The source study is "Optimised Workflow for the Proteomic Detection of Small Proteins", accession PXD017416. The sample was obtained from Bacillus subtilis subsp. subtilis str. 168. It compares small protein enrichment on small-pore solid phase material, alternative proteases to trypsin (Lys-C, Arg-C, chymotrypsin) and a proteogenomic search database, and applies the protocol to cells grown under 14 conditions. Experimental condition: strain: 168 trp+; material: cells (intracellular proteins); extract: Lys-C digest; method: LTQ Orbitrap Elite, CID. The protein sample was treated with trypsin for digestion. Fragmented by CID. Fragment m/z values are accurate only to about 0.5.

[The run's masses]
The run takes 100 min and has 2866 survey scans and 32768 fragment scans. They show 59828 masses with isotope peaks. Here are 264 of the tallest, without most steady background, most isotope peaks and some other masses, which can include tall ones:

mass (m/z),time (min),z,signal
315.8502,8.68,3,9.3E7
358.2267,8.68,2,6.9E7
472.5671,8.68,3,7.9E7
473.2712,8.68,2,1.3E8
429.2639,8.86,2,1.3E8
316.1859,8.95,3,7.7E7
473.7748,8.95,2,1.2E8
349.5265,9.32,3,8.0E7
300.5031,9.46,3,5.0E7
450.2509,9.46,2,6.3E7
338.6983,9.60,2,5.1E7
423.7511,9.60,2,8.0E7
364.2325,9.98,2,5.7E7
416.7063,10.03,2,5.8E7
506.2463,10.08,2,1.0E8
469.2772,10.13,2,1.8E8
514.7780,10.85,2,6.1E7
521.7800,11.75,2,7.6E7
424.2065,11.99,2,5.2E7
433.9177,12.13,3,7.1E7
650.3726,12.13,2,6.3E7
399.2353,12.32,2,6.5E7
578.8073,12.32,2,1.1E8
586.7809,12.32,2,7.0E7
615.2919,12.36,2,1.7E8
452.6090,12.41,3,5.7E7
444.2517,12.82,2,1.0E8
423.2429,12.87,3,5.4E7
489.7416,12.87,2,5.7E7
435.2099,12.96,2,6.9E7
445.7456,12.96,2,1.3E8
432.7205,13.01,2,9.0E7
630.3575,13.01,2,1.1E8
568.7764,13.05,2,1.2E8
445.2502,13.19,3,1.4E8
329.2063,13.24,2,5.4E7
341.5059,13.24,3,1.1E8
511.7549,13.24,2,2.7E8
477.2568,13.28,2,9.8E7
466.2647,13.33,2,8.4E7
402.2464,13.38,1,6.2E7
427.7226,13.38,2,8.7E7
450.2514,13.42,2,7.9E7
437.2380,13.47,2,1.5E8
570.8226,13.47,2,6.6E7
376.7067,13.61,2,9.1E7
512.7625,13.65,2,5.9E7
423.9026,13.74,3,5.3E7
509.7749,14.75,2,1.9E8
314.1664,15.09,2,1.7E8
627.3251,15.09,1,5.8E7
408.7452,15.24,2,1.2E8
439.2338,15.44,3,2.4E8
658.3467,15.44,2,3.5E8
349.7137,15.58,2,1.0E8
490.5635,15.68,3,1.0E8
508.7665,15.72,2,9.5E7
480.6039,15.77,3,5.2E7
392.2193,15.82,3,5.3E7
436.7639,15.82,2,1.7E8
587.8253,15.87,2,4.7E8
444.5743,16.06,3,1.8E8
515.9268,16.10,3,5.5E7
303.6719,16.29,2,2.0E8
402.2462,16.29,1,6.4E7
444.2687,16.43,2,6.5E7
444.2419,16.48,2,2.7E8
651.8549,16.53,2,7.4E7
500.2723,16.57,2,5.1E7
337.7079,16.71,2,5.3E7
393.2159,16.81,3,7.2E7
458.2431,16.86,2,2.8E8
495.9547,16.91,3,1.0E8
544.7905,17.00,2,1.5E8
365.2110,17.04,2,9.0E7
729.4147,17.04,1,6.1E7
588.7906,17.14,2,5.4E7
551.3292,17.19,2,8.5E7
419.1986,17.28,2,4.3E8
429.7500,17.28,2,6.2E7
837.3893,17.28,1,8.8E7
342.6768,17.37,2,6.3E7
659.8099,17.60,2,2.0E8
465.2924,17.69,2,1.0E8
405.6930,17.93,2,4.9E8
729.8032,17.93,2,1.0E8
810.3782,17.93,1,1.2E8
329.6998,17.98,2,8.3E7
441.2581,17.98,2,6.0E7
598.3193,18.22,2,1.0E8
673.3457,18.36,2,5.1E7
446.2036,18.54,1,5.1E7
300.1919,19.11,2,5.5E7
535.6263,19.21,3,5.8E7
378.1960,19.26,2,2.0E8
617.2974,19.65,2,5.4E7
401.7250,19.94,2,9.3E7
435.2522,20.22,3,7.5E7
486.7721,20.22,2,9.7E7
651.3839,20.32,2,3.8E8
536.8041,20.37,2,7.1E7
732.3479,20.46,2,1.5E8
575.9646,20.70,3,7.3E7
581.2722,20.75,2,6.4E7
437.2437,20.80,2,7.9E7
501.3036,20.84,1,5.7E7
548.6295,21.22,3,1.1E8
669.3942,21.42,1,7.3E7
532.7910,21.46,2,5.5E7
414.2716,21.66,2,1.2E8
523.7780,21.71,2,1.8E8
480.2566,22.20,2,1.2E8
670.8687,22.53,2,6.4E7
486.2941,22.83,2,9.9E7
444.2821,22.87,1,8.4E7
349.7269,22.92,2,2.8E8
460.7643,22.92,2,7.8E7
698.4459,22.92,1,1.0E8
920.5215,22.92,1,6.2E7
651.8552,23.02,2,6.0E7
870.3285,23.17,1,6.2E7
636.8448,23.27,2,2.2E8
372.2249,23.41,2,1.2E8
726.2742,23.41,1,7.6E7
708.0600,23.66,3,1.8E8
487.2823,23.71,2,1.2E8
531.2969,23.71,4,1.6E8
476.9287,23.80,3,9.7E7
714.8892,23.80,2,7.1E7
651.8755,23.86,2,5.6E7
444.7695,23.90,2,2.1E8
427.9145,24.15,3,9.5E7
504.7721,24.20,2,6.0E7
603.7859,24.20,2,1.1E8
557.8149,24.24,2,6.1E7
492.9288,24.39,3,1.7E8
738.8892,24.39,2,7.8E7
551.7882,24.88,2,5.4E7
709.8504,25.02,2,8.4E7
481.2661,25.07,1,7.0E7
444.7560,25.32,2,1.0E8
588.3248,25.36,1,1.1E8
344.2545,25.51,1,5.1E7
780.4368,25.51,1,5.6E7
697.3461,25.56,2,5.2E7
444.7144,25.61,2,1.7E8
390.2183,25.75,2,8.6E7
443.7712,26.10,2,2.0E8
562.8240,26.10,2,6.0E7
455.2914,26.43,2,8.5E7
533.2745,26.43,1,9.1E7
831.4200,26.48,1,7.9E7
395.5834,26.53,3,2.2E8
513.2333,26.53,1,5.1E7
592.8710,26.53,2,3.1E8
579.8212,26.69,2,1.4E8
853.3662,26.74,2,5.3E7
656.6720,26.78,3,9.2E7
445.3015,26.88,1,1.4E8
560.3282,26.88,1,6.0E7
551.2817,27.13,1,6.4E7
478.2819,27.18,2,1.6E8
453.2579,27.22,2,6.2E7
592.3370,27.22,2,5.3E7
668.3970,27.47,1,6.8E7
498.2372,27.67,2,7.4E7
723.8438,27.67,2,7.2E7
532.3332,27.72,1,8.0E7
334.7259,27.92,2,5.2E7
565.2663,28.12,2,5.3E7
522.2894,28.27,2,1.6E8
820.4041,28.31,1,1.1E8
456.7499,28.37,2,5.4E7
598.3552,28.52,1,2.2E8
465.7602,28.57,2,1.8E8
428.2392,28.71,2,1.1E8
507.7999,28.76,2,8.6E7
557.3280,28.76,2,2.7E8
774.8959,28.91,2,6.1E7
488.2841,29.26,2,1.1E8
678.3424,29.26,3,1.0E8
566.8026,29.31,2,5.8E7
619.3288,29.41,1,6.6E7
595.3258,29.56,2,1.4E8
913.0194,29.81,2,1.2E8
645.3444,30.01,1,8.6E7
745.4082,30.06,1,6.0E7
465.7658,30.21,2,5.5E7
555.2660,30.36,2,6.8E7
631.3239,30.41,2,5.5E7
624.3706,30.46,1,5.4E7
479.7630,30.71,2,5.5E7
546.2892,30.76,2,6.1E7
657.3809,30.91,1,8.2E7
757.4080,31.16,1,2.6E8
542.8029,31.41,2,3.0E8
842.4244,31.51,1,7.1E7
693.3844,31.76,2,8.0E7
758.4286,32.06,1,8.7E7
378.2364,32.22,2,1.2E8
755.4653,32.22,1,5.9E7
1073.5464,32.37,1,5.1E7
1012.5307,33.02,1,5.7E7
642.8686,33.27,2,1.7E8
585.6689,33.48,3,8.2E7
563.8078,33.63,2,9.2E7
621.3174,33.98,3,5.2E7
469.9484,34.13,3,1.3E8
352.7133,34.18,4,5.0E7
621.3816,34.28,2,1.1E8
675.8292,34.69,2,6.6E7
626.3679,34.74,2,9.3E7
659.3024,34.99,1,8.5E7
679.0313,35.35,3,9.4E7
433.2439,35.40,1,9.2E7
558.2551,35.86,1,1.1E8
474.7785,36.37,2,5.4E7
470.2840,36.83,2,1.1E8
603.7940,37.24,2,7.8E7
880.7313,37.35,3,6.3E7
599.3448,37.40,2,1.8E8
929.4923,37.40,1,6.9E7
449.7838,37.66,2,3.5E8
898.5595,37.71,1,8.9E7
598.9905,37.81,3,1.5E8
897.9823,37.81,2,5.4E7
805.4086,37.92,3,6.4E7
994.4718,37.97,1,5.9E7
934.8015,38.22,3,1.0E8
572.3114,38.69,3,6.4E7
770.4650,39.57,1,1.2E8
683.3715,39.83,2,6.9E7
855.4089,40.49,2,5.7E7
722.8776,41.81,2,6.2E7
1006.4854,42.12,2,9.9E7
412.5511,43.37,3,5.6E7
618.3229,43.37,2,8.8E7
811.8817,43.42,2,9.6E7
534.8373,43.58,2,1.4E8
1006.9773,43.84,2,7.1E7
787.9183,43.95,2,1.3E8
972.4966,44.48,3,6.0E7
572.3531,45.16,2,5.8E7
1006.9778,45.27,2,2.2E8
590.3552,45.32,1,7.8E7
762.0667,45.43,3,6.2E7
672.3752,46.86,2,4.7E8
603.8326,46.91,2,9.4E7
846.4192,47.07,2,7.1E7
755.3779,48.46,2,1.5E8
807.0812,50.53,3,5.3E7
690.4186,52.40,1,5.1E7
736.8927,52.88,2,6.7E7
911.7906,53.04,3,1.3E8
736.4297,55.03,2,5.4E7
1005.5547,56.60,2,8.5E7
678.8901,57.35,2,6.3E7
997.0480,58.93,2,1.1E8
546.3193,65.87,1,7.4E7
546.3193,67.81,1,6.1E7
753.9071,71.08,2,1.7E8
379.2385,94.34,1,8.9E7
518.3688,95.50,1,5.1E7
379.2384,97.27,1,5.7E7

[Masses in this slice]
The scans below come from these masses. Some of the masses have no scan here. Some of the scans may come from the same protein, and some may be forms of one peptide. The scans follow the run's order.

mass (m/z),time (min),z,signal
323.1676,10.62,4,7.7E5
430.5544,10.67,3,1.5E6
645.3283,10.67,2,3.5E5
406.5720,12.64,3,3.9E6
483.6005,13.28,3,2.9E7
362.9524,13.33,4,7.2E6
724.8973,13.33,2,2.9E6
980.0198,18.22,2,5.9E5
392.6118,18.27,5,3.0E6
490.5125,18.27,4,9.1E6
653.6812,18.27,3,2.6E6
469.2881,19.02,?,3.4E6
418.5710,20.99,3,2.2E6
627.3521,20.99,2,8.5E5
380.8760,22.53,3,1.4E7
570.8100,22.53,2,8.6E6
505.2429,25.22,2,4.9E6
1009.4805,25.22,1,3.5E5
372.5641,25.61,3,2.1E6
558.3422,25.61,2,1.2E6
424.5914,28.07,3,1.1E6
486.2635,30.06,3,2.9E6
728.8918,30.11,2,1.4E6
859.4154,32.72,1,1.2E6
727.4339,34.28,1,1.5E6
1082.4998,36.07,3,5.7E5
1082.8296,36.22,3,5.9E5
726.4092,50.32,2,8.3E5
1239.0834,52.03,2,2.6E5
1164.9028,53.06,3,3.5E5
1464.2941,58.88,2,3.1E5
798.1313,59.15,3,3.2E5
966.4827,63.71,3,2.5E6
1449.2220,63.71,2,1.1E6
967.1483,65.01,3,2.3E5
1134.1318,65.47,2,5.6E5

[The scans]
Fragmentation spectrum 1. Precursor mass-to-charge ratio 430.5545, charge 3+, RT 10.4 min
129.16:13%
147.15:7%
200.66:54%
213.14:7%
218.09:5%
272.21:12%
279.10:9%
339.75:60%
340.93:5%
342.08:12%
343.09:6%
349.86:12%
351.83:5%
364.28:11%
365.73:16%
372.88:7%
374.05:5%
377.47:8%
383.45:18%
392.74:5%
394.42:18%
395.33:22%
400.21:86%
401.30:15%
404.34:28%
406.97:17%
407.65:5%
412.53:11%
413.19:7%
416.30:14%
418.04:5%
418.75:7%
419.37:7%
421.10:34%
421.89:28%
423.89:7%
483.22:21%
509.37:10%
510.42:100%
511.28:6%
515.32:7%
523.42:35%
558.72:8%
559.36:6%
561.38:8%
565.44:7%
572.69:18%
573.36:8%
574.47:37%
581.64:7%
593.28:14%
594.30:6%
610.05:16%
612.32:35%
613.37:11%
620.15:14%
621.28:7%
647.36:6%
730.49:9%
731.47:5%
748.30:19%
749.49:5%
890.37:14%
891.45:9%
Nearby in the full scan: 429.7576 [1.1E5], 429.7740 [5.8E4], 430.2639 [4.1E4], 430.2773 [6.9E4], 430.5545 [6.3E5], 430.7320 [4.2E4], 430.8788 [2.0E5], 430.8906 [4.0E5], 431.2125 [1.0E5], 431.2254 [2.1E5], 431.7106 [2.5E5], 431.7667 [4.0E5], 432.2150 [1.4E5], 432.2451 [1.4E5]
Matched peaks: 147.15: y1, 400.21: y3, 200.66: y3^2+, 515.32: y4, 339.75: y5^2+, 404.34: y6^2+, 510.42: y8^2+, 574.47: y9^2+, 383.45: y9^3+, 610.05: y10^2+, 406.97: y10^3+, 483.22: b5, 612.32: b6, 890.37: b8, 572.69: b10^2+, 129.16: y1-18, 395.33: y6-18^2+, 401.30: y3 13C, 613.37: b6 13C, 891.45: b8 13C
Candidate: AAKPDEYDPRK
Certainty: secure

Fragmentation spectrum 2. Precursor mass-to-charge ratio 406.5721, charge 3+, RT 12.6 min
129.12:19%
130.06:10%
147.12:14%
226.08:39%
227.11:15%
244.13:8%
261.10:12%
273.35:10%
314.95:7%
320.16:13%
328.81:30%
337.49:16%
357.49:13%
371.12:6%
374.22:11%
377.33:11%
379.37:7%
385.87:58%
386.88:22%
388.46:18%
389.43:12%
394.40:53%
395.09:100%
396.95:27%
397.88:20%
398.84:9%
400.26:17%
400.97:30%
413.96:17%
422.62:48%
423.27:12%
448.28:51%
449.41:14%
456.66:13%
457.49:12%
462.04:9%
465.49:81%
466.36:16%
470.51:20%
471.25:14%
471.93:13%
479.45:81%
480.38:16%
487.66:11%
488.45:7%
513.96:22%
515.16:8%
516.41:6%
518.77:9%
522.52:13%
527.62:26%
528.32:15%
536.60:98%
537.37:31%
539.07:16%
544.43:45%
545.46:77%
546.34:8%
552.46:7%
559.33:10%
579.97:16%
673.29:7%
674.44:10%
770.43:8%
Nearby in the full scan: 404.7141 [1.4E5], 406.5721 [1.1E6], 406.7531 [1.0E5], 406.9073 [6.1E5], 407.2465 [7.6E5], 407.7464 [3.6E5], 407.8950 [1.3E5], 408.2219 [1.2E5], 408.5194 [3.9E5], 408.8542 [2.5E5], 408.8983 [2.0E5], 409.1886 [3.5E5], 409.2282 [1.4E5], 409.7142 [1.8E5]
Matched peaks: 147.12: y1, 261.10: y2, 374.22: y3, 544.43: y5, 673.29: y6, 337.49: y6^2+, 770.43: y7, 385.87: y7^2+, 320.16: b2, 448.28: b3, 545.46: b4, 674.44: b5, 422.62: b7^2+, 479.45: b8^2+, 536.60: b9^2+, 413.96: b7-18^2+, 129.12: a1 or y1-18, 470.51: b8-18^2+ or y4-17, 400.97: p-18^3+, 449.41: b3 13C, 546.34: b4 13C
Candidate: RYKPEGLINK
Certainty: secure

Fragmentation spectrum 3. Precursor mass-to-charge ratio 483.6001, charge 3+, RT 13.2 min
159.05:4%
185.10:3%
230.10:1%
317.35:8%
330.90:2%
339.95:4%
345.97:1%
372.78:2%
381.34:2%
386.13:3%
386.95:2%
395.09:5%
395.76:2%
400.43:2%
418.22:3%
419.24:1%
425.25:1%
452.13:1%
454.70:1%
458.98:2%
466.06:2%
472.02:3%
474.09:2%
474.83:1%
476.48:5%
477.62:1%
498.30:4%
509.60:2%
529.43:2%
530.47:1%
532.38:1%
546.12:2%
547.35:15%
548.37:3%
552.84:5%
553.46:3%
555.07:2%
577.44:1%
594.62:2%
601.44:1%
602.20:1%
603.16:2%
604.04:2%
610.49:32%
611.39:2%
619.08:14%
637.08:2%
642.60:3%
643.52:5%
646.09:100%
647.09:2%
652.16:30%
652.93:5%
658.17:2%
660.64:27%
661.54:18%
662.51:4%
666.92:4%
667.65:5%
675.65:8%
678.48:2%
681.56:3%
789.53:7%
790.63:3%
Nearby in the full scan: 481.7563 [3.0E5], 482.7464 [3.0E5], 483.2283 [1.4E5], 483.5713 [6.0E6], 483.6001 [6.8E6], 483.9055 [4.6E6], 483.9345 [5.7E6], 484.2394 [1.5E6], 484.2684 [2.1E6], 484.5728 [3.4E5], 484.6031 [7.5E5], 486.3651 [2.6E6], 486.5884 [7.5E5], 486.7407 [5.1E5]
Matched peaks: 418.22: y3, 547.35: y4, 660.64: y5, 330.90: y5^2+, 476.48: y7^2+, 619.08: y9^2+, 675.65: y10^2+, 498.30: b4, 789.53: b6, 652.16: b10^2+, 529.43: y4-18, 548.37: y4 13C, 790.63: b6 13C
Candidate: VIREYQIERDK
Certainty: secure

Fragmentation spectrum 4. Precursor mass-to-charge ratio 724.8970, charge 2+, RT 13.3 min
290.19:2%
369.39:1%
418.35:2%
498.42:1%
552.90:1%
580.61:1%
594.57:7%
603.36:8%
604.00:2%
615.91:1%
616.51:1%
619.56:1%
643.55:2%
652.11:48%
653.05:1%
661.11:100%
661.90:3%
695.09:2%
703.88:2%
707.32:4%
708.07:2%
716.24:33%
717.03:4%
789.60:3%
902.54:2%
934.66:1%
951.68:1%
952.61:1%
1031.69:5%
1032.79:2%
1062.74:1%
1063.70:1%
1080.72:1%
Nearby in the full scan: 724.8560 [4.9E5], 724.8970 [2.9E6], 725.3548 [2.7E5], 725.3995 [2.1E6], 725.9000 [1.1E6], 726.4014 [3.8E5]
Matched peaks: 789.60: b6, 1031.69: b8, 594.57: b9^2+, 652.11: b10^2+, 716.24: p-18^2+, 1032.79: b8 13C
Candidate: VIREYQIERDK
Certainty: secure

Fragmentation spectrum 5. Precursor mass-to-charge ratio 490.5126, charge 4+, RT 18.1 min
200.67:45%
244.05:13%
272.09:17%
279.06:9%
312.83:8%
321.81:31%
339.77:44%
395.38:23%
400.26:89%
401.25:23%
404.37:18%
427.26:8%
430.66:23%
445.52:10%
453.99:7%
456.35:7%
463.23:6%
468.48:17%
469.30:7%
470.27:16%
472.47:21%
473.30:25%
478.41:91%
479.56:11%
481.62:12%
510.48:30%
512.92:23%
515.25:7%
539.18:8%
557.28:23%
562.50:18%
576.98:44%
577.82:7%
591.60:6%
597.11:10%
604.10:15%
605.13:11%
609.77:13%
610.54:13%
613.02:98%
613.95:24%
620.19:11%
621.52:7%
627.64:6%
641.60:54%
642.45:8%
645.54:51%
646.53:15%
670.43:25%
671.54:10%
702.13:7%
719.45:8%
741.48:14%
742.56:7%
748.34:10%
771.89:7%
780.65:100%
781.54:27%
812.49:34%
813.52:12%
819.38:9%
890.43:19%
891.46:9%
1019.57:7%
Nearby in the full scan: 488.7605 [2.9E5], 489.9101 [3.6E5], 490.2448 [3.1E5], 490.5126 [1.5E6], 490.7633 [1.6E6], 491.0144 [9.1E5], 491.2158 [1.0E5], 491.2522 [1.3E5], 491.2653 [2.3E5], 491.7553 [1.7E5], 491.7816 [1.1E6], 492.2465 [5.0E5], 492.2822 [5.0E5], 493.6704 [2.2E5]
Compared with scan 1, the neutral mass is about 669.38 Da heavier. Shared peaks include that scan's y3, y3^2+, y4, y5^2+, y6^2+, y8^2+ and y10^2+.
Matched peaks: 400.26: y3, 200.67: y3^2+, 515.25: y4, 339.77: y5^2+, 404.37: y6^2+, 510.48: y8^2+, 609.77: y10^2+, 645.54: y11^2+, 702.13: y12^2+, 468.48: y12^3+, 597.11: y15^3+, 456.35: b4, 557.28: b5, 670.43: b6, 741.48: b7, 812.49: b8, 576.98: b11^2+, 641.60: b12^2+, 780.65: b14^2+, 401.25: y3 13C, 671.54: b6 13C, 742.56: b7 13C, 813.52: b8 13C
Candidate: AVRETLAAKPDEYDPRK
Certainty: secure

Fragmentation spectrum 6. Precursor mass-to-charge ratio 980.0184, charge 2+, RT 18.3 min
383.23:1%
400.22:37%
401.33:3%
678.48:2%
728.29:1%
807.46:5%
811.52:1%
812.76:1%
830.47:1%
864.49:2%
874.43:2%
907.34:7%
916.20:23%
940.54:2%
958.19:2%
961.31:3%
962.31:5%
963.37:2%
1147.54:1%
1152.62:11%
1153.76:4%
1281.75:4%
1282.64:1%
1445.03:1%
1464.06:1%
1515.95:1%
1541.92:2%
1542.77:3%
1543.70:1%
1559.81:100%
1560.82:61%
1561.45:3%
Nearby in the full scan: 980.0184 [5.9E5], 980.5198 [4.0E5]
Compared with scan 1, the neutral mass is about 669.38 Da heavier. Recurring here: scan 1's y3. Shifted by that mass: that scan's b5 to 1152.62 (b11 here), b6 to 1281.75 (b12 here), b8 to 1559.81 (b14 here).
Matched peaks: 400.22: y3, 807.46: y6, 940.54: b9, 1152.62: b11, 1281.75: b12, 1559.81: b14, 1541.92: b14-18, 1542.77: b14-17, 401.33: y3 13C, 1153.76: b11 13C, 1282.64: b12 13C, 1543.70: b14-17 13C, 1560.82: b14 13C
Candidate: AVRETLAAKPDEYDPRK
Certainty: probable

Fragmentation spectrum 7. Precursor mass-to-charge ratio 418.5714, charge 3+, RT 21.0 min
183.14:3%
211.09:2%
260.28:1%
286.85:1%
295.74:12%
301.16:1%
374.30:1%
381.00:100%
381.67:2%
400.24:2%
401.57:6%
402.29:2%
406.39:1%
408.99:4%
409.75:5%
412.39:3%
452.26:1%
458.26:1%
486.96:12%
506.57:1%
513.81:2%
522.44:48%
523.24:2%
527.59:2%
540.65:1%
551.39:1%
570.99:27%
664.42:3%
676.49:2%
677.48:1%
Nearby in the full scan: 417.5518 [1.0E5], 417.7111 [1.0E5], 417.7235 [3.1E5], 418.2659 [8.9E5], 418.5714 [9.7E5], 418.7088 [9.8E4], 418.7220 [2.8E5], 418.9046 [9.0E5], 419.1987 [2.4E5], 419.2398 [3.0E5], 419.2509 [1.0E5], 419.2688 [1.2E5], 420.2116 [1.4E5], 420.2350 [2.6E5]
Matched peaks: 295.74: y5^2+, 401.57: y7^2+, 486.96: y9^2+, 522.44: y10^2+, 570.99: y11^2+, 381.00: y11^3+, 211.09: b2, 664.42: b7, 183.14: a2
Candidate: LPAGIPDGTTRR
Certainty: secure

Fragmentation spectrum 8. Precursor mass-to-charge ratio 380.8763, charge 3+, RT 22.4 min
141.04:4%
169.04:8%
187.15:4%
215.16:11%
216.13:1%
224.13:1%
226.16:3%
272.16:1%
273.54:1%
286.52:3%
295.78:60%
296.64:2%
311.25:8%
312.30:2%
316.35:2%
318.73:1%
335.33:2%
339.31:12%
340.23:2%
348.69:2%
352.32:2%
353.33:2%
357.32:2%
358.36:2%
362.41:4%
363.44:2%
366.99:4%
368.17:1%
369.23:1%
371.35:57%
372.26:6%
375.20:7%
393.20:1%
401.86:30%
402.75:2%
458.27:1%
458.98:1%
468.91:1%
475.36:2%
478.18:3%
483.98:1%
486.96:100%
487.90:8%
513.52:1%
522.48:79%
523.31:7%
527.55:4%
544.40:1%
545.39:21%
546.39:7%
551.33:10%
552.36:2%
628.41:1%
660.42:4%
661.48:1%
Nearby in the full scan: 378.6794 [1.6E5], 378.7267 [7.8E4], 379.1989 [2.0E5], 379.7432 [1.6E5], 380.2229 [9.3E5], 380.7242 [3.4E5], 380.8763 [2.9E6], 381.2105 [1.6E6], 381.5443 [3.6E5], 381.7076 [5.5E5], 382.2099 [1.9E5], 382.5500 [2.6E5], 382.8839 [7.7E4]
Against scan 7, this peptide measures about 113.09 Da lighter. Shared peaks include scan 7's y5^2+, y7^2+, y9^2+ and y10^2+. Moved by the same mass: scan 7's b7 to 551.33 (b6 here).
Matched peaks: 295.78: y5^2+, 353.33: y6^2+, 401.86: y7^2+, 486.96: y9^2+, 522.48: y10^2+, 169.04: b2, 226.16: b3, 339.31: b4, 551.33: b6, 141.04: a2, 552.36: b6 13C
Candidate: PAGIPDGTTRR
Certainty: secure

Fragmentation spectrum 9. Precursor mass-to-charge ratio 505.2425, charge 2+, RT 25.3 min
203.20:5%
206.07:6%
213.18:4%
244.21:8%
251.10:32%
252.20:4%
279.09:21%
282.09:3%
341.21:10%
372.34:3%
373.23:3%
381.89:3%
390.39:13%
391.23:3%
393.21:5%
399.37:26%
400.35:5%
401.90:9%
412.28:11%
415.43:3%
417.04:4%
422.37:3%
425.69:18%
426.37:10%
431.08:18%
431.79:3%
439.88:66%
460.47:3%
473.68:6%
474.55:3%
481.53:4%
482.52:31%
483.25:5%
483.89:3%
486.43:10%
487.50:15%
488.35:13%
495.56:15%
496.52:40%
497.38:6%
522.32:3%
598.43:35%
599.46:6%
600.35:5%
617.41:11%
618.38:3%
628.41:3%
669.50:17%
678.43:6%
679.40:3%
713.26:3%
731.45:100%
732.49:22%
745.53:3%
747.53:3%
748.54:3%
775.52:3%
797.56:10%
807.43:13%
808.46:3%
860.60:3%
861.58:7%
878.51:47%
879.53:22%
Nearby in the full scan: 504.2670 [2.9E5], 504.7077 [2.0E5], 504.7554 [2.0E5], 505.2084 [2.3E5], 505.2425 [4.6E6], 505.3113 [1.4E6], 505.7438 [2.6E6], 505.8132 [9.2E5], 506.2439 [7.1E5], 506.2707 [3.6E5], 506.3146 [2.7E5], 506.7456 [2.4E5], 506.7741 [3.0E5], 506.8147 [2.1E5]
Matched peaks: 203.20: y2, 488.35: y4, 617.41: y5, 731.45: y6, 878.51: y7, 279.09: b2, 393.21: b3, 522.32: b4, 678.43: b5, 807.43: b6, 251.10: a2, 439.88: y7^2+ or b7^2+, 496.52: p-18^2+, 618.38: y5 13C, 679.40: b5 13C, 732.49: y6 13C, 808.46: b6 13C, 879.53: y7 13C
Candidate: MFNEREAL
Certainty: secure

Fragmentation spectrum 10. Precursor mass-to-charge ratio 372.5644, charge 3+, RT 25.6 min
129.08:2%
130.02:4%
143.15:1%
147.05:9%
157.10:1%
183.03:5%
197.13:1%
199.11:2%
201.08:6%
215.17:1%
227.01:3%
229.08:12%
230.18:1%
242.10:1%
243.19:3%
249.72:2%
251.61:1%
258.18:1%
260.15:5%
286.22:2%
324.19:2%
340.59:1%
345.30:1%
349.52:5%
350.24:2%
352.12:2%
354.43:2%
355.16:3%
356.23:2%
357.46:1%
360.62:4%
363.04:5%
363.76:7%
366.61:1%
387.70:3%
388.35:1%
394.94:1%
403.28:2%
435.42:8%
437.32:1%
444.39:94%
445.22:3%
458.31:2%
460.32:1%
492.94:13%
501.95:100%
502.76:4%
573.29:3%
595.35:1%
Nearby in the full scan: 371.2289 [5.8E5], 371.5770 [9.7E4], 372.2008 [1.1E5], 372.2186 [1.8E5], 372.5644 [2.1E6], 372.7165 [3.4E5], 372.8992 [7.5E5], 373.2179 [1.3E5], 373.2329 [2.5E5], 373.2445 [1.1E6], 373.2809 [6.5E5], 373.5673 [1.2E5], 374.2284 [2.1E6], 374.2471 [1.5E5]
Matched peaks: 147.05: y1, 387.70: y7^2+, 444.39: y8^2+, 501.95: y9^2+, 229.08: b2, 129.08: y1-18, 492.94: y9-18^2+, 201.08: a2
Candidate: LDIRTGTIVK
Certainty: secure

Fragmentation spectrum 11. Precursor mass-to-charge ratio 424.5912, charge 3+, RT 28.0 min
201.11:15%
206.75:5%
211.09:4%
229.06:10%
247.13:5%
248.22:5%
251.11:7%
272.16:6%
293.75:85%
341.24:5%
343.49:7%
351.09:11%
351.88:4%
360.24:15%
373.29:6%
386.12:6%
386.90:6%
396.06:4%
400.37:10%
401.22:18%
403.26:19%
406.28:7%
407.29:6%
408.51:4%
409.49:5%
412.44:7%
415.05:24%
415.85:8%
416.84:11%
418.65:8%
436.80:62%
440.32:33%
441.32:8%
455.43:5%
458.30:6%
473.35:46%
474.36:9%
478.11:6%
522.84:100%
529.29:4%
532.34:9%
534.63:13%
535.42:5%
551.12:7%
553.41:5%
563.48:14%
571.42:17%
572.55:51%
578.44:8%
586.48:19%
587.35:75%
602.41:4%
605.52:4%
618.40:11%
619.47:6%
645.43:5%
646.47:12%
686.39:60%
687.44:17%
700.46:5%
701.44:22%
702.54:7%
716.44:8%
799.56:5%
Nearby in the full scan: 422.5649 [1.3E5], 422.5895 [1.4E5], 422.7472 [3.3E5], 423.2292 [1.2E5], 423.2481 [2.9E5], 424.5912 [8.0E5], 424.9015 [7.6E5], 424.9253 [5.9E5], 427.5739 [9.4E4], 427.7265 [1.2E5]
Matched peaks: 360.24: y3, 473.35: y4, 586.48: y5, 293.75: y5^2+, 701.44: y6, 416.84: y7^2+, 522.84: y9^2+, 401.22: y10^3+, 341.24: b3, 440.32: b4, 571.42: b5, 686.39: b6, 799.56: b7, 400.37: b7^2+, 563.48: b10^2+, 211.09: b2-17, 441.32: b4 13C, 474.36: y4 13C, 687.44: b6 13C, 702.54: y6 13C
Candidate: ARLVMDLIRGK
Certainty: secure

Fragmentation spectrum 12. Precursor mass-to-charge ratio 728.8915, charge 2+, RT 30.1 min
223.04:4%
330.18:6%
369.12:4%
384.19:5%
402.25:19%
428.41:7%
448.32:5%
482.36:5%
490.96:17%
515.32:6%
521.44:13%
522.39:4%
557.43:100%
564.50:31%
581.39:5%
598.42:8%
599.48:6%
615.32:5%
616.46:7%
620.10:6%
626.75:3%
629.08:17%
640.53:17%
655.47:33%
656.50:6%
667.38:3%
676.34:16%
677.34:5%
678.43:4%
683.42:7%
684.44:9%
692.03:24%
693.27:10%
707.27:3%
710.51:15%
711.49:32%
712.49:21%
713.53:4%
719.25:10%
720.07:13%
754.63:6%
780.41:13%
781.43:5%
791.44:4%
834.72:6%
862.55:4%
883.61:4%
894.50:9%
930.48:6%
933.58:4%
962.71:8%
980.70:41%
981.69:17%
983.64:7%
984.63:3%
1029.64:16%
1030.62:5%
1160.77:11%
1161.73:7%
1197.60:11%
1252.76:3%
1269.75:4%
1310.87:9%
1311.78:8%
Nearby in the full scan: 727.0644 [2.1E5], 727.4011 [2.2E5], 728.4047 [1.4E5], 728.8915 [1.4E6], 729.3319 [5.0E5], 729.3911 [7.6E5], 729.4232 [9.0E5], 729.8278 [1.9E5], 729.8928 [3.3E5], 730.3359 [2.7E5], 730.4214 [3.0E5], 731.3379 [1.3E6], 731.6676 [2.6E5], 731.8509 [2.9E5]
Matched peaks: 428.41: y4, 683.42: y6, 754.63: y7, 883.61: y8, 980.70: y9, 490.96: y9^2+, 564.50: y10^2+, 629.08: y11^2+, 330.18: b3, 930.48: b8, 1029.64: b9, 1197.60: b11, 1310.87: b12, 962.71: y9-18, 684.44: y12-18^2+, 720.07: p-18^2+, 981.69: y9 13C, 1030.62: b9 13C, 1311.78: b12 13C
Candidate: AEEFPEARVPAIK
Certainty: secure

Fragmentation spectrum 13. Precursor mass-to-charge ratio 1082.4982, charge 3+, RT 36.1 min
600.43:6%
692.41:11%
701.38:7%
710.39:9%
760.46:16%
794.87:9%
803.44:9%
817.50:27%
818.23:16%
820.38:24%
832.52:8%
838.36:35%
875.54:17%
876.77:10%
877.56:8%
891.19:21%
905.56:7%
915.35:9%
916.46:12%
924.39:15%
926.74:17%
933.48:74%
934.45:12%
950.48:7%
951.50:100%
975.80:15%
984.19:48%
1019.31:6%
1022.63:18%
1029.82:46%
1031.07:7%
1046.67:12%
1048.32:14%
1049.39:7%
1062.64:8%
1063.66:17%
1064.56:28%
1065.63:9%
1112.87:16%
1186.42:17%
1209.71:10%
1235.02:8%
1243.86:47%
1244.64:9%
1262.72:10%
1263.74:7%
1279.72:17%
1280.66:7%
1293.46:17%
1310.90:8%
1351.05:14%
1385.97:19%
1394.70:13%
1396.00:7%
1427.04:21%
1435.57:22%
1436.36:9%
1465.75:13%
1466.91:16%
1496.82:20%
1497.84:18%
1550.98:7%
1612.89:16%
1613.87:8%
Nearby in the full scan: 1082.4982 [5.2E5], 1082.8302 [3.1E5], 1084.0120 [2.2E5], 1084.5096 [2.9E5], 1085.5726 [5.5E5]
Matched peaks: 760.46: y7, 875.54: y8, 1022.63: y9, 1279.72: y11, 1394.70: y12, 1465.75: y13, 1612.89: y14, 1019.31: y18^2+, 1062.64: b10, 1209.71: b11, 1496.82: b14, 817.50: b15^2+, 891.19: b16^2+, 926.74: b17^2+, 984.19: b18^2+, 1048.32: b19^2+, 1112.87: b20^2+, 1186.42: b21^2+, 1243.86: b22^2+, 1293.46: b23^2+, 1385.97: b25^2+, 1435.57: b26^2+, 1262.72: y11-17, 1263.74: y11-17 13C, 1280.66: y11 13C, 1497.84: b14 13C, 1613.87: y14 13C
Candidate: VGTYEGRNANFTGEHFADQEFDVNAVTEK
Certainty: secure

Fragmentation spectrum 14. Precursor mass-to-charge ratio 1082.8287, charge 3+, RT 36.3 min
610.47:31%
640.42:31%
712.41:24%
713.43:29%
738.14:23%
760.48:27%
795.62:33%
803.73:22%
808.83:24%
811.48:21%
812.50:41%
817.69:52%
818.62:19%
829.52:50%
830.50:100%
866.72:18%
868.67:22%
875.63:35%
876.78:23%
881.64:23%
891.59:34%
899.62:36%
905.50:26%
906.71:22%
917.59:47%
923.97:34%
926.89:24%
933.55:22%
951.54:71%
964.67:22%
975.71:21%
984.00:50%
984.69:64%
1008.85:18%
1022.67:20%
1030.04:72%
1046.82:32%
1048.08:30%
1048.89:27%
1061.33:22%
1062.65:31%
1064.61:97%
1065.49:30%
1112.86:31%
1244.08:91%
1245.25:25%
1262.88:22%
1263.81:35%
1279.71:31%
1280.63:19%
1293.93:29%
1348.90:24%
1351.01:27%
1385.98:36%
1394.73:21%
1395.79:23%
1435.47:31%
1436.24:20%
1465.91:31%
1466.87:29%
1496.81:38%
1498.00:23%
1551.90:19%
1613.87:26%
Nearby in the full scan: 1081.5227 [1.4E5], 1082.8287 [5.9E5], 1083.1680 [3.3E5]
Matched peaks: 760.48: y7, 875.63: y8, 1022.67: y9, 1395.79: y12, 1613.87: y14, 1062.65: b10, 1496.81: b14, 817.69: b15^2+, 926.89: b17^2+, 984.00: b18^2+, 1244.08: b22^2+, 1293.93: b23^2+, 1351.01: b24^2+, 876.78: y8 13C, 1498.00: b14 13C
Candidate: VGTYEGRNANFTGEHFADQ[Deamidated]EFDVNAVTEK
Certainty: uncertain
Lower-ranked matches: VGTYEGRN[Deamidated]ANFTGEHFADQEFDVNAVTEK - outside chance; VGTYEGRNAN[Deamidated]FTGEHFADQEFDVNAVTEK - outside chance
The peaks do not settle the modification site.

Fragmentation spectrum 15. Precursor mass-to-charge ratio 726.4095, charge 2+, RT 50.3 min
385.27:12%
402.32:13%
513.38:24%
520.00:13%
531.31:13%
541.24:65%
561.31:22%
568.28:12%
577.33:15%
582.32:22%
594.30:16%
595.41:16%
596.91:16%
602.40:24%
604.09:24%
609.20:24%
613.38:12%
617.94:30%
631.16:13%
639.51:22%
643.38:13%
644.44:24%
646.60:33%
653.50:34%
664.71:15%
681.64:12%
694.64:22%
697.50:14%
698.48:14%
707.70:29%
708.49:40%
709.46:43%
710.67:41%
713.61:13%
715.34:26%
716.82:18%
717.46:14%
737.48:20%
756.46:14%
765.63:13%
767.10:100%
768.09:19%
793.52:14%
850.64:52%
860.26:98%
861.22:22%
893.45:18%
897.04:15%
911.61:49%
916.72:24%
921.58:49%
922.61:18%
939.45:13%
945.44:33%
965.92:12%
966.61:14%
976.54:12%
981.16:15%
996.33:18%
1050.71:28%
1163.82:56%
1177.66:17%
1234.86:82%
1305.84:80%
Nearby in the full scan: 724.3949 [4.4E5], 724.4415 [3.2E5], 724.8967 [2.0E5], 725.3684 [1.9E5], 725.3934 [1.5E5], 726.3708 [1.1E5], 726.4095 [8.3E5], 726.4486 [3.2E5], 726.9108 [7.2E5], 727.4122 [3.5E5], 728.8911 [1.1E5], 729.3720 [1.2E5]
Matched peaks: 402.32: y4, 531.31: y5, 602.40: y6, 715.34: y7, 911.61: y9, 541.24: b5, 737.48: b7, 850.64: b8, 921.58: b9, 1050.71: b10, 1163.82: b11, 1234.86: b12, 617.94: b12^2+, 1305.84: b13, 653.50: b13^2+, 385.27: y4-17, 697.50: y7-18, 513.38: a5 or y5-18, 717.46: p-18^2+, 922.61: b9 13C
Candidate: KPDSLPVLAELAAQ
Certainty: secure

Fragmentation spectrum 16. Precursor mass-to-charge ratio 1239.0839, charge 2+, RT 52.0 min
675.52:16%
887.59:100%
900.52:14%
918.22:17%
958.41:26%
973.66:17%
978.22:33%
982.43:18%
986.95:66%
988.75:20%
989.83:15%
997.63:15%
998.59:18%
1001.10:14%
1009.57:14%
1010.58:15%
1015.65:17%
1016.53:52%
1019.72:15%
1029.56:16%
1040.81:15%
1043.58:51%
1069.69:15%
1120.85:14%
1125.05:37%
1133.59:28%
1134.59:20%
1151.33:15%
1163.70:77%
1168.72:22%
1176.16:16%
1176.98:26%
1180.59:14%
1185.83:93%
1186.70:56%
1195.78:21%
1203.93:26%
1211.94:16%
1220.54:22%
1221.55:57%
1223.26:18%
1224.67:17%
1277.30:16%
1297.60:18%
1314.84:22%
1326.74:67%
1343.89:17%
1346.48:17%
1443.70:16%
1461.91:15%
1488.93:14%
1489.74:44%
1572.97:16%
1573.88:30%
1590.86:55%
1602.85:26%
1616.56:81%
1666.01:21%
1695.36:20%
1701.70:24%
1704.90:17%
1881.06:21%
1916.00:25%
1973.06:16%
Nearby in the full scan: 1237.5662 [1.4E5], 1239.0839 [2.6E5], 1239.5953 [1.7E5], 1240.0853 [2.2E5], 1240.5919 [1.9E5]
Matched peaks: 675.52: y6, 1016.53: y9, 1163.70: y10, 1326.74: y11, 1489.74: y12, 1590.86: y13, 1704.90: y14, 1916.00: y16, 1973.06: y17, 986.95: y17^2+, 1043.58: y18^2+, 1125.05: y19^2+, 1314.84: b11, 1461.91: b12, 998.59: y9-18, 978.22: y17-18^2+, 1133.59: b10-18, 1297.60: b11-17, 1443.70: b12-18, 887.59: y8 or b8, 1573.88: y13-17 or b13-17
Candidate: DLYLGPNNTYYFEPDATNLEK
Certainty: secure

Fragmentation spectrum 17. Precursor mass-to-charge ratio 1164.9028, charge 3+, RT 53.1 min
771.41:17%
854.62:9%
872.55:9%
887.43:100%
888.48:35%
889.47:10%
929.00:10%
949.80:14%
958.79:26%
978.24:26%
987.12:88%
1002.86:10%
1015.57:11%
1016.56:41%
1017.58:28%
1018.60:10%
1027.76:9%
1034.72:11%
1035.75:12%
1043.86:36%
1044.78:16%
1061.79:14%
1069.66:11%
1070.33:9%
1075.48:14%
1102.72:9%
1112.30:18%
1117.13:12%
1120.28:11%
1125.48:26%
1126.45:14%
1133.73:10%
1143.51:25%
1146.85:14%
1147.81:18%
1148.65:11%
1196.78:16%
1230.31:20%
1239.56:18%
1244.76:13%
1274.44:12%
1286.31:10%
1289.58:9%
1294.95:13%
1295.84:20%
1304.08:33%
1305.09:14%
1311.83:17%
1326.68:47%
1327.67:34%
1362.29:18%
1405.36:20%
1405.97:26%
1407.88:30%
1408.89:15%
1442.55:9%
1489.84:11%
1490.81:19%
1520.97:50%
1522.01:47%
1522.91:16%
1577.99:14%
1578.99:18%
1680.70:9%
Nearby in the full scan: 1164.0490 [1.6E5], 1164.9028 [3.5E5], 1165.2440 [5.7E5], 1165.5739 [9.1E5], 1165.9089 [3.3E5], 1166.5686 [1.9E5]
Against scan 16, this peptide measures about 1015.53 Da heavier. The peaks in common include that scan's y9, y11, y12, y17^2+, y18^2+ and y19^2+.
Matched peaks: 887.43: y8, 1016.56: y9, 1326.68: y11, 1489.84: y12, 958.79: y16^2+, 987.12: y17^2+, 1043.86: y18^2+, 1125.48: y19^2+, 771.41: b7, 872.55: b8, 1244.76: b12, 1407.88: b13, 1520.97: b14, 1577.99: b15, 1002.86: b19^2+, 1304.08: b23^2+, 854.62: b8-18, 1230.31: b22-18^2+ or y21-18^2+, 1239.56: b22^2+ or y21^2+, 888.48: y8 13C, 1017.58: y9 13C, 1327.67: y11 13C, 1408.89: b13 13C, 1522.01: b14 13C
Candidate: KIDTLSITGSDLYLGPNNTYYFEPDATNLEK
Certainty: probable

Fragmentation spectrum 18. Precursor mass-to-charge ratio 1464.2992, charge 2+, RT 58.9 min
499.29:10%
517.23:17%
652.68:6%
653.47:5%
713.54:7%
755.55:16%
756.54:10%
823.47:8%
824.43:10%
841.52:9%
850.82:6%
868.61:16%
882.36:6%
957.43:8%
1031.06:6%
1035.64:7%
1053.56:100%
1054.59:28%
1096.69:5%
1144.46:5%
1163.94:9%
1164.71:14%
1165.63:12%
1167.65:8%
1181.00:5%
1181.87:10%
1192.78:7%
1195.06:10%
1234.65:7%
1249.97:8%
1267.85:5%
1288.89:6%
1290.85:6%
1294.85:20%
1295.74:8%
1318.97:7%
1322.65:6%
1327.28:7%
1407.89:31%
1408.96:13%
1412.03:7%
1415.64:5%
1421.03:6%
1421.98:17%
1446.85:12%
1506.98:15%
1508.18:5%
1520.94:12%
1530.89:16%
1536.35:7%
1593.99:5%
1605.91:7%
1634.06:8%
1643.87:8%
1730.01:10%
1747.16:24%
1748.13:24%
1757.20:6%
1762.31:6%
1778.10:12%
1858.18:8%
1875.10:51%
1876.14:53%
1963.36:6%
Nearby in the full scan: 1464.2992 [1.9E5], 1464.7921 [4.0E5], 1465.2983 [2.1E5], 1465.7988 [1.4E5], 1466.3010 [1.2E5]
Matched peaks: 517.23: y5, 713.54: y7, 841.52: y8, 1053.56: y10, 1181.87: y11, 1294.85: y12, 1407.89: y13, 1506.98: y14, 1605.91: y15, 1778.10: y17, 1144.46: y23^2+, 1421.03: y28^2+, 755.55: b8, 868.61: b9, 1421.98: b15, 1520.94: b16, 1634.06: b17, 1747.16: b18, 1875.10: b19, 499.29: y5-18, 823.47: y8-18, 1035.64: y10-18, 1164.71: y11-17, 1412.03: y28-18^2+, 1730.01: b18-17, 1858.18: b19-17, 756.54: b8 13C, 1054.59: y10 13C, 1165.63: y11-17 13C, 1295.74: y12 13C, 1408.96: y13 13C, 1508.18: y14 13C, 1748.13: b18 13C, 1876.14: b19 13C
Candidate: SEVLVLGGIPGQGDVVLLQPDQPVPN[Deamidated]GTK
Certainty: probable

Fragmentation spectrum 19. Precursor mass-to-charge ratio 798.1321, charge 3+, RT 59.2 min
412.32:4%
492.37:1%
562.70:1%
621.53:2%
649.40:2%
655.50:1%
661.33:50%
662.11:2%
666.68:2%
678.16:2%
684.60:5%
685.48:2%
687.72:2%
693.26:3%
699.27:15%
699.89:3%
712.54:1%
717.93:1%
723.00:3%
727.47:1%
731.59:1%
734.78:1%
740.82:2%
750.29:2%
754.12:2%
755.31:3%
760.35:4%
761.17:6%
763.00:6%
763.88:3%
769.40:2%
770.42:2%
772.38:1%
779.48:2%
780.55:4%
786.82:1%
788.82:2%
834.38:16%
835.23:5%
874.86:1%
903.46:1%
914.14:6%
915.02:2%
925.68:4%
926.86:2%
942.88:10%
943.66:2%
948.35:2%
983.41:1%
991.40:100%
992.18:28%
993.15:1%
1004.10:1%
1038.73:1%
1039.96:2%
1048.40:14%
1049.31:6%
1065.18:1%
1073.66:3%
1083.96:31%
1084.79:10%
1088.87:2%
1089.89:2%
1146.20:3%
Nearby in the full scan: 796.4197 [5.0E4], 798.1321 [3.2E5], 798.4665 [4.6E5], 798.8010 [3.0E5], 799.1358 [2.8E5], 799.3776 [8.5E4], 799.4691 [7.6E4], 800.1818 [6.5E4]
Matched peaks: 684.60: y6, 925.68: y9, 834.38: y16^2+, 914.14: y17^2+, 942.88: y18^2+, 991.40: y19^2+, 1048.40: y20^2+, 699.27: y20^3+, 1083.96: y21^2+, 723.00: y21^3+, 412.32: b4, 678.16: b13^2+, 763.00: b15^2+, 661.33: y19^3+ or y13^2+, 685.48: y6 13C, 926.86: y9 13C
Candidate: LIANPGC[Carbamidomethyl]FPTAVLLGLAPLAQKK
Certainty: secure

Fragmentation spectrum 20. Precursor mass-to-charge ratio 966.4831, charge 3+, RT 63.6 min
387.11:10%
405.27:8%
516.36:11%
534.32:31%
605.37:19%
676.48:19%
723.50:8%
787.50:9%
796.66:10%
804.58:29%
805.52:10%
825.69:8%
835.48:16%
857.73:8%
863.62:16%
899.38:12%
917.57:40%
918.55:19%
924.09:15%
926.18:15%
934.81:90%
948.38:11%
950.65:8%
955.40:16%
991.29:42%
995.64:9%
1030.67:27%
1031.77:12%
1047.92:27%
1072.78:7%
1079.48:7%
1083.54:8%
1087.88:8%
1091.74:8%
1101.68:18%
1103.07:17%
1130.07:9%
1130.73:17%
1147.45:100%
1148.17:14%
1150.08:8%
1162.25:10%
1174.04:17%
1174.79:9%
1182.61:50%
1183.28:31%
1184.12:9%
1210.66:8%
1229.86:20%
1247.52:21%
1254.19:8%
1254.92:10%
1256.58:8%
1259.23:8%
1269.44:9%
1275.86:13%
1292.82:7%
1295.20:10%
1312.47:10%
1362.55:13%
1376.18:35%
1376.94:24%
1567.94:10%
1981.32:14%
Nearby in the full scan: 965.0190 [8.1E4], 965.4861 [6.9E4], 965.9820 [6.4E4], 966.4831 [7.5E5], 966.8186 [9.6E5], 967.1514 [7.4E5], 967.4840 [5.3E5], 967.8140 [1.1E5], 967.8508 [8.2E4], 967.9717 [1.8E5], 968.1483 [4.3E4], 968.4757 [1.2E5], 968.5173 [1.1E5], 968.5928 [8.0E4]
Matched peaks: 405.27: y3, 534.32: y4, 605.37: y5, 676.48: y6, 804.58: y7, 917.57: y8, 1030.67: y9, 1101.68: y10, 1229.86: y11, 1254.19: y22^2+, 723.50: b7, 950.65: b9, 1567.94: b14, 899.38: b16^2+, 934.81: b17^2+, 991.29: b18^2+, 1047.92: b19^2+, 1147.45: b21^2+, 1182.61: b22^2+, 1247.52: b23^2+, 1376.18: b25^2+, 516.36: y4-18, 787.50: y7-17, 805.52: y7 13C, 918.55: y8 13C, 1031.77: y9 13C
Candidate: GYAVGQFNLNNLEFTQAILQAAEEEK
Certainty: secure

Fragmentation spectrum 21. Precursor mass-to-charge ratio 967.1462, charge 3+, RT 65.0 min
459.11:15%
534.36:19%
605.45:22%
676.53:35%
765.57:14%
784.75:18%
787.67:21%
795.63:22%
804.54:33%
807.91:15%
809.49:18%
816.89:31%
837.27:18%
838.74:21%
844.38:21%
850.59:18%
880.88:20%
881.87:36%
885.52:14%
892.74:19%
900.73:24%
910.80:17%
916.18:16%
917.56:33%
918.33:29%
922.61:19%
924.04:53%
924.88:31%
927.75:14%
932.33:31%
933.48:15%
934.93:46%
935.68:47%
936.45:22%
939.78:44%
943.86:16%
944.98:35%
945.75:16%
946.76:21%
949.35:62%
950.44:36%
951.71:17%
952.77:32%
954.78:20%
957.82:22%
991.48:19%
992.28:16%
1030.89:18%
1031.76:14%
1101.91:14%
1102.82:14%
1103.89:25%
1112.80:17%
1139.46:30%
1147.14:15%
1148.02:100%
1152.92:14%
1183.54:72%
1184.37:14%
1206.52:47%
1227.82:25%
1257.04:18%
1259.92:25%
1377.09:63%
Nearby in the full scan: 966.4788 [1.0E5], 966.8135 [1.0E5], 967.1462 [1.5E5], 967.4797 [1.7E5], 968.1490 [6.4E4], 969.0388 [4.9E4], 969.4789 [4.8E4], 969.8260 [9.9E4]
Matched peaks: 534.36: y4, 605.45: y5, 676.53: y6, 804.54: y7, 917.56: y8, 1101.91: y10, 934.93: b17^2+, 991.48: b18^2+, 1148.02: b21^2+, 1183.54: b22^2+, 1377.09: b25^2+, 809.49: a8, 922.61: a9
Candidate: GYAVGQFNLN[Deamidated]NLEFTQAILQAAEEEK isolated at M+1
Certainty: uncertain
Lower-ranked matches: GYAVGQFNLNNLEFTQ[Deamidated]AILQAAEEEK isolated at M+1 - outside chance; GYAVGQFNLNN[Deamidated]LEFTQ[Deamidated]AILQAAEEEK - outside chance; GYAVGQFNLN[Deamidated]NLEFTQ[Deamidated]AILQAAEEEK - outside chance

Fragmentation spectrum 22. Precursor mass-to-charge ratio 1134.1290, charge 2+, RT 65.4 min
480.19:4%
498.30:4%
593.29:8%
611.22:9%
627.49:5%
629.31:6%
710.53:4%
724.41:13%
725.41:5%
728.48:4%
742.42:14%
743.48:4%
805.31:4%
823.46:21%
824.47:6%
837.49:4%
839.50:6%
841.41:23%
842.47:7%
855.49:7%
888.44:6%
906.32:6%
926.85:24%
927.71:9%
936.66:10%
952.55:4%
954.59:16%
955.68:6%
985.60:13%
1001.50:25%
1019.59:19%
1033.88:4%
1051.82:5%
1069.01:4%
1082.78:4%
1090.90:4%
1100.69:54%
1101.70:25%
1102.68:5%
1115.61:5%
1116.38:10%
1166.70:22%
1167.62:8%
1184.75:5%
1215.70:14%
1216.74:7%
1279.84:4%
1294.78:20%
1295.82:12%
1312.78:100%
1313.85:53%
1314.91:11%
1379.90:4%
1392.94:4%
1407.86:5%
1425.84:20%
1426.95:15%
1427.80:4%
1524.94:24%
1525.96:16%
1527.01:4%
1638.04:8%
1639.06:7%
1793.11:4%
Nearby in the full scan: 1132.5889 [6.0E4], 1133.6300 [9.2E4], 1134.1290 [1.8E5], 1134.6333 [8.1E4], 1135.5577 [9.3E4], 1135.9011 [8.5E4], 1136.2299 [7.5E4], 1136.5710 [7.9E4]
Matched peaks: 629.31: y5, 742.42: y6, 841.41: y7, 954.59: y8, 627.49: y11^2+, 855.49: b7, 1312.78: b12, 1425.84: b13, 1524.94: b14, 1638.04: b15, 724.41: y6-18, 823.46: y7-18, 936.66: y8-18, 837.49: b7-18, 1294.78: b12-18, 1407.86: b13-18, 985.60: a9, 1100.69: a10, 743.48: y6 13C, 842.47: y7 13C, 955.68: y8 13C, 1295.82: b12-18 13C, 1313.85: b12 13C, 1426.95: b13 13C, 1525.96: b14 13C, 1639.06: b15 13C
Candidate: TERLLIESADALIVLSTFM[Oxidation]K isolated at M+1
Certainty: probable

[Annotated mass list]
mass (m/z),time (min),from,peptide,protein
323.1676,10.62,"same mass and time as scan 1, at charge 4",AAKPDEYDPRK,fbaA
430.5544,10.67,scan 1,AAKPDEYDPRK,fbaA
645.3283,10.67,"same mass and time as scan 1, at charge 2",AAKPDEYDPRK,fbaA
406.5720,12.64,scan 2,RYKPEGLINK,csaA
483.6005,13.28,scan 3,VIREYQIERDK,rok
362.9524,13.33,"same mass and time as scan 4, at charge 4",VIREYQIERDK,rok
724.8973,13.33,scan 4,VIREYQIERDK,rok
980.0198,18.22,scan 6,AVRETLAAKPDEYDPRK,fbaA
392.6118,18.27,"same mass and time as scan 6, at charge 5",AVRETLAAKPDEYDPRK,fbaA
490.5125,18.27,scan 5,AVRETLAAKPDEYDPRK,fbaA
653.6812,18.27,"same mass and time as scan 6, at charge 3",AVRETLAAKPDEYDPRK,fbaA
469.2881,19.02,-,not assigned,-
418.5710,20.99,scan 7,LPAGIPDGTTRR,rok
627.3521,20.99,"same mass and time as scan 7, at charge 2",LPAGIPDGTTRR,rok
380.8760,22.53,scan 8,PAGIPDGTTRR,rok
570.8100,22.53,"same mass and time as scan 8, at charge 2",PAGIPDGTTRR,rok
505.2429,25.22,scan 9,MFNEREAL,rok
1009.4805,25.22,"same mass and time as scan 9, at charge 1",MFNEREAL,rok
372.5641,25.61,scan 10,LDIRTGTIVK,csaA
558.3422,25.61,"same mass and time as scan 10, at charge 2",LDIRTGTIVK,csaA
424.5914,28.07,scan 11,ARLVMDLIRGK,rplV
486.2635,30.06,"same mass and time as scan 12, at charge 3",AEEFPEARVPAIK,csaA
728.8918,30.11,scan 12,AEEFPEARVPAIK,csaA
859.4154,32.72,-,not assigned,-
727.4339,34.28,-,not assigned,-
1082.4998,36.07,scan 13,VGTYEGRNANFTGEHFADQEFDVNAVTEK,qoxA
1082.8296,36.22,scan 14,VGTYEGRNANFTGEHFADQ[Deamidated]EFDVNAVTEK (only a guess),"qoxA, if the peptide is right"
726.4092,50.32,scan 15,KPDSLPVLAELAAQ,rok
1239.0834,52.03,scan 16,DLYLGPNNTYYFEPDATNLEK,tagV
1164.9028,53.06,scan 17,KIDTLSITGSDLYLGPNNTYYFEPDATNLEK,tagV
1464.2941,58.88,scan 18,SEVLVLGGIPGQGDVVLLQPDQPVPN[Deamidated]GTK,csaA
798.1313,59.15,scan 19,LIANPGC[Carbamidomethyl]FPTAVLLGLAPLAQKK,argC
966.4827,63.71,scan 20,GYAVGQFNLNNLEFTQAILQAAEEEK,fbaA
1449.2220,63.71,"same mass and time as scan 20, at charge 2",GYAVGQFNLNNLEFTQAILQAAEEEK,fbaA
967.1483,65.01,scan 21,GYAVGQFNLN[Deamidated]NLEFTQAILQAAEEEK isolated at M+1 (only a guess),"fbaA, if the peptide is right"
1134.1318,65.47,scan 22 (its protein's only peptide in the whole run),TERLLIESADALIVLSTFM[Oxidation]K isolated at M+1,yqgM (rests on one peptide)

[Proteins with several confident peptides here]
- Scans 1, 5, 6 and 20: 3 peptides of Probable fructose-bisphosphate aldolase (fbaA, P13243). These scans cover residues 17-42 and 243-259 of its 285 residues. Scan 21 may belong here too.
- Scans 2, 10, 12 and 18: 4 peptides of Probable chaperone CsaA (csaA, P37584). These scans cover residues 10-32, 53-62 and 80-108 of its 110 residues.
- Scans 3, 4, 7, 8, 9 and 15: 5 peptides of Repressor Rok (rok, O34857). These scans cover residues 1-8, 22-32, 58-71 and 95-106 of its 191 residues.
- Scans 16 and 17: 2 peptides of Polyisoprenyl-teichoic acid--peptidoglycan teichoic acid transferase TagV (tagV, P96499). These scans cover residues 289-319 of its 391 residues.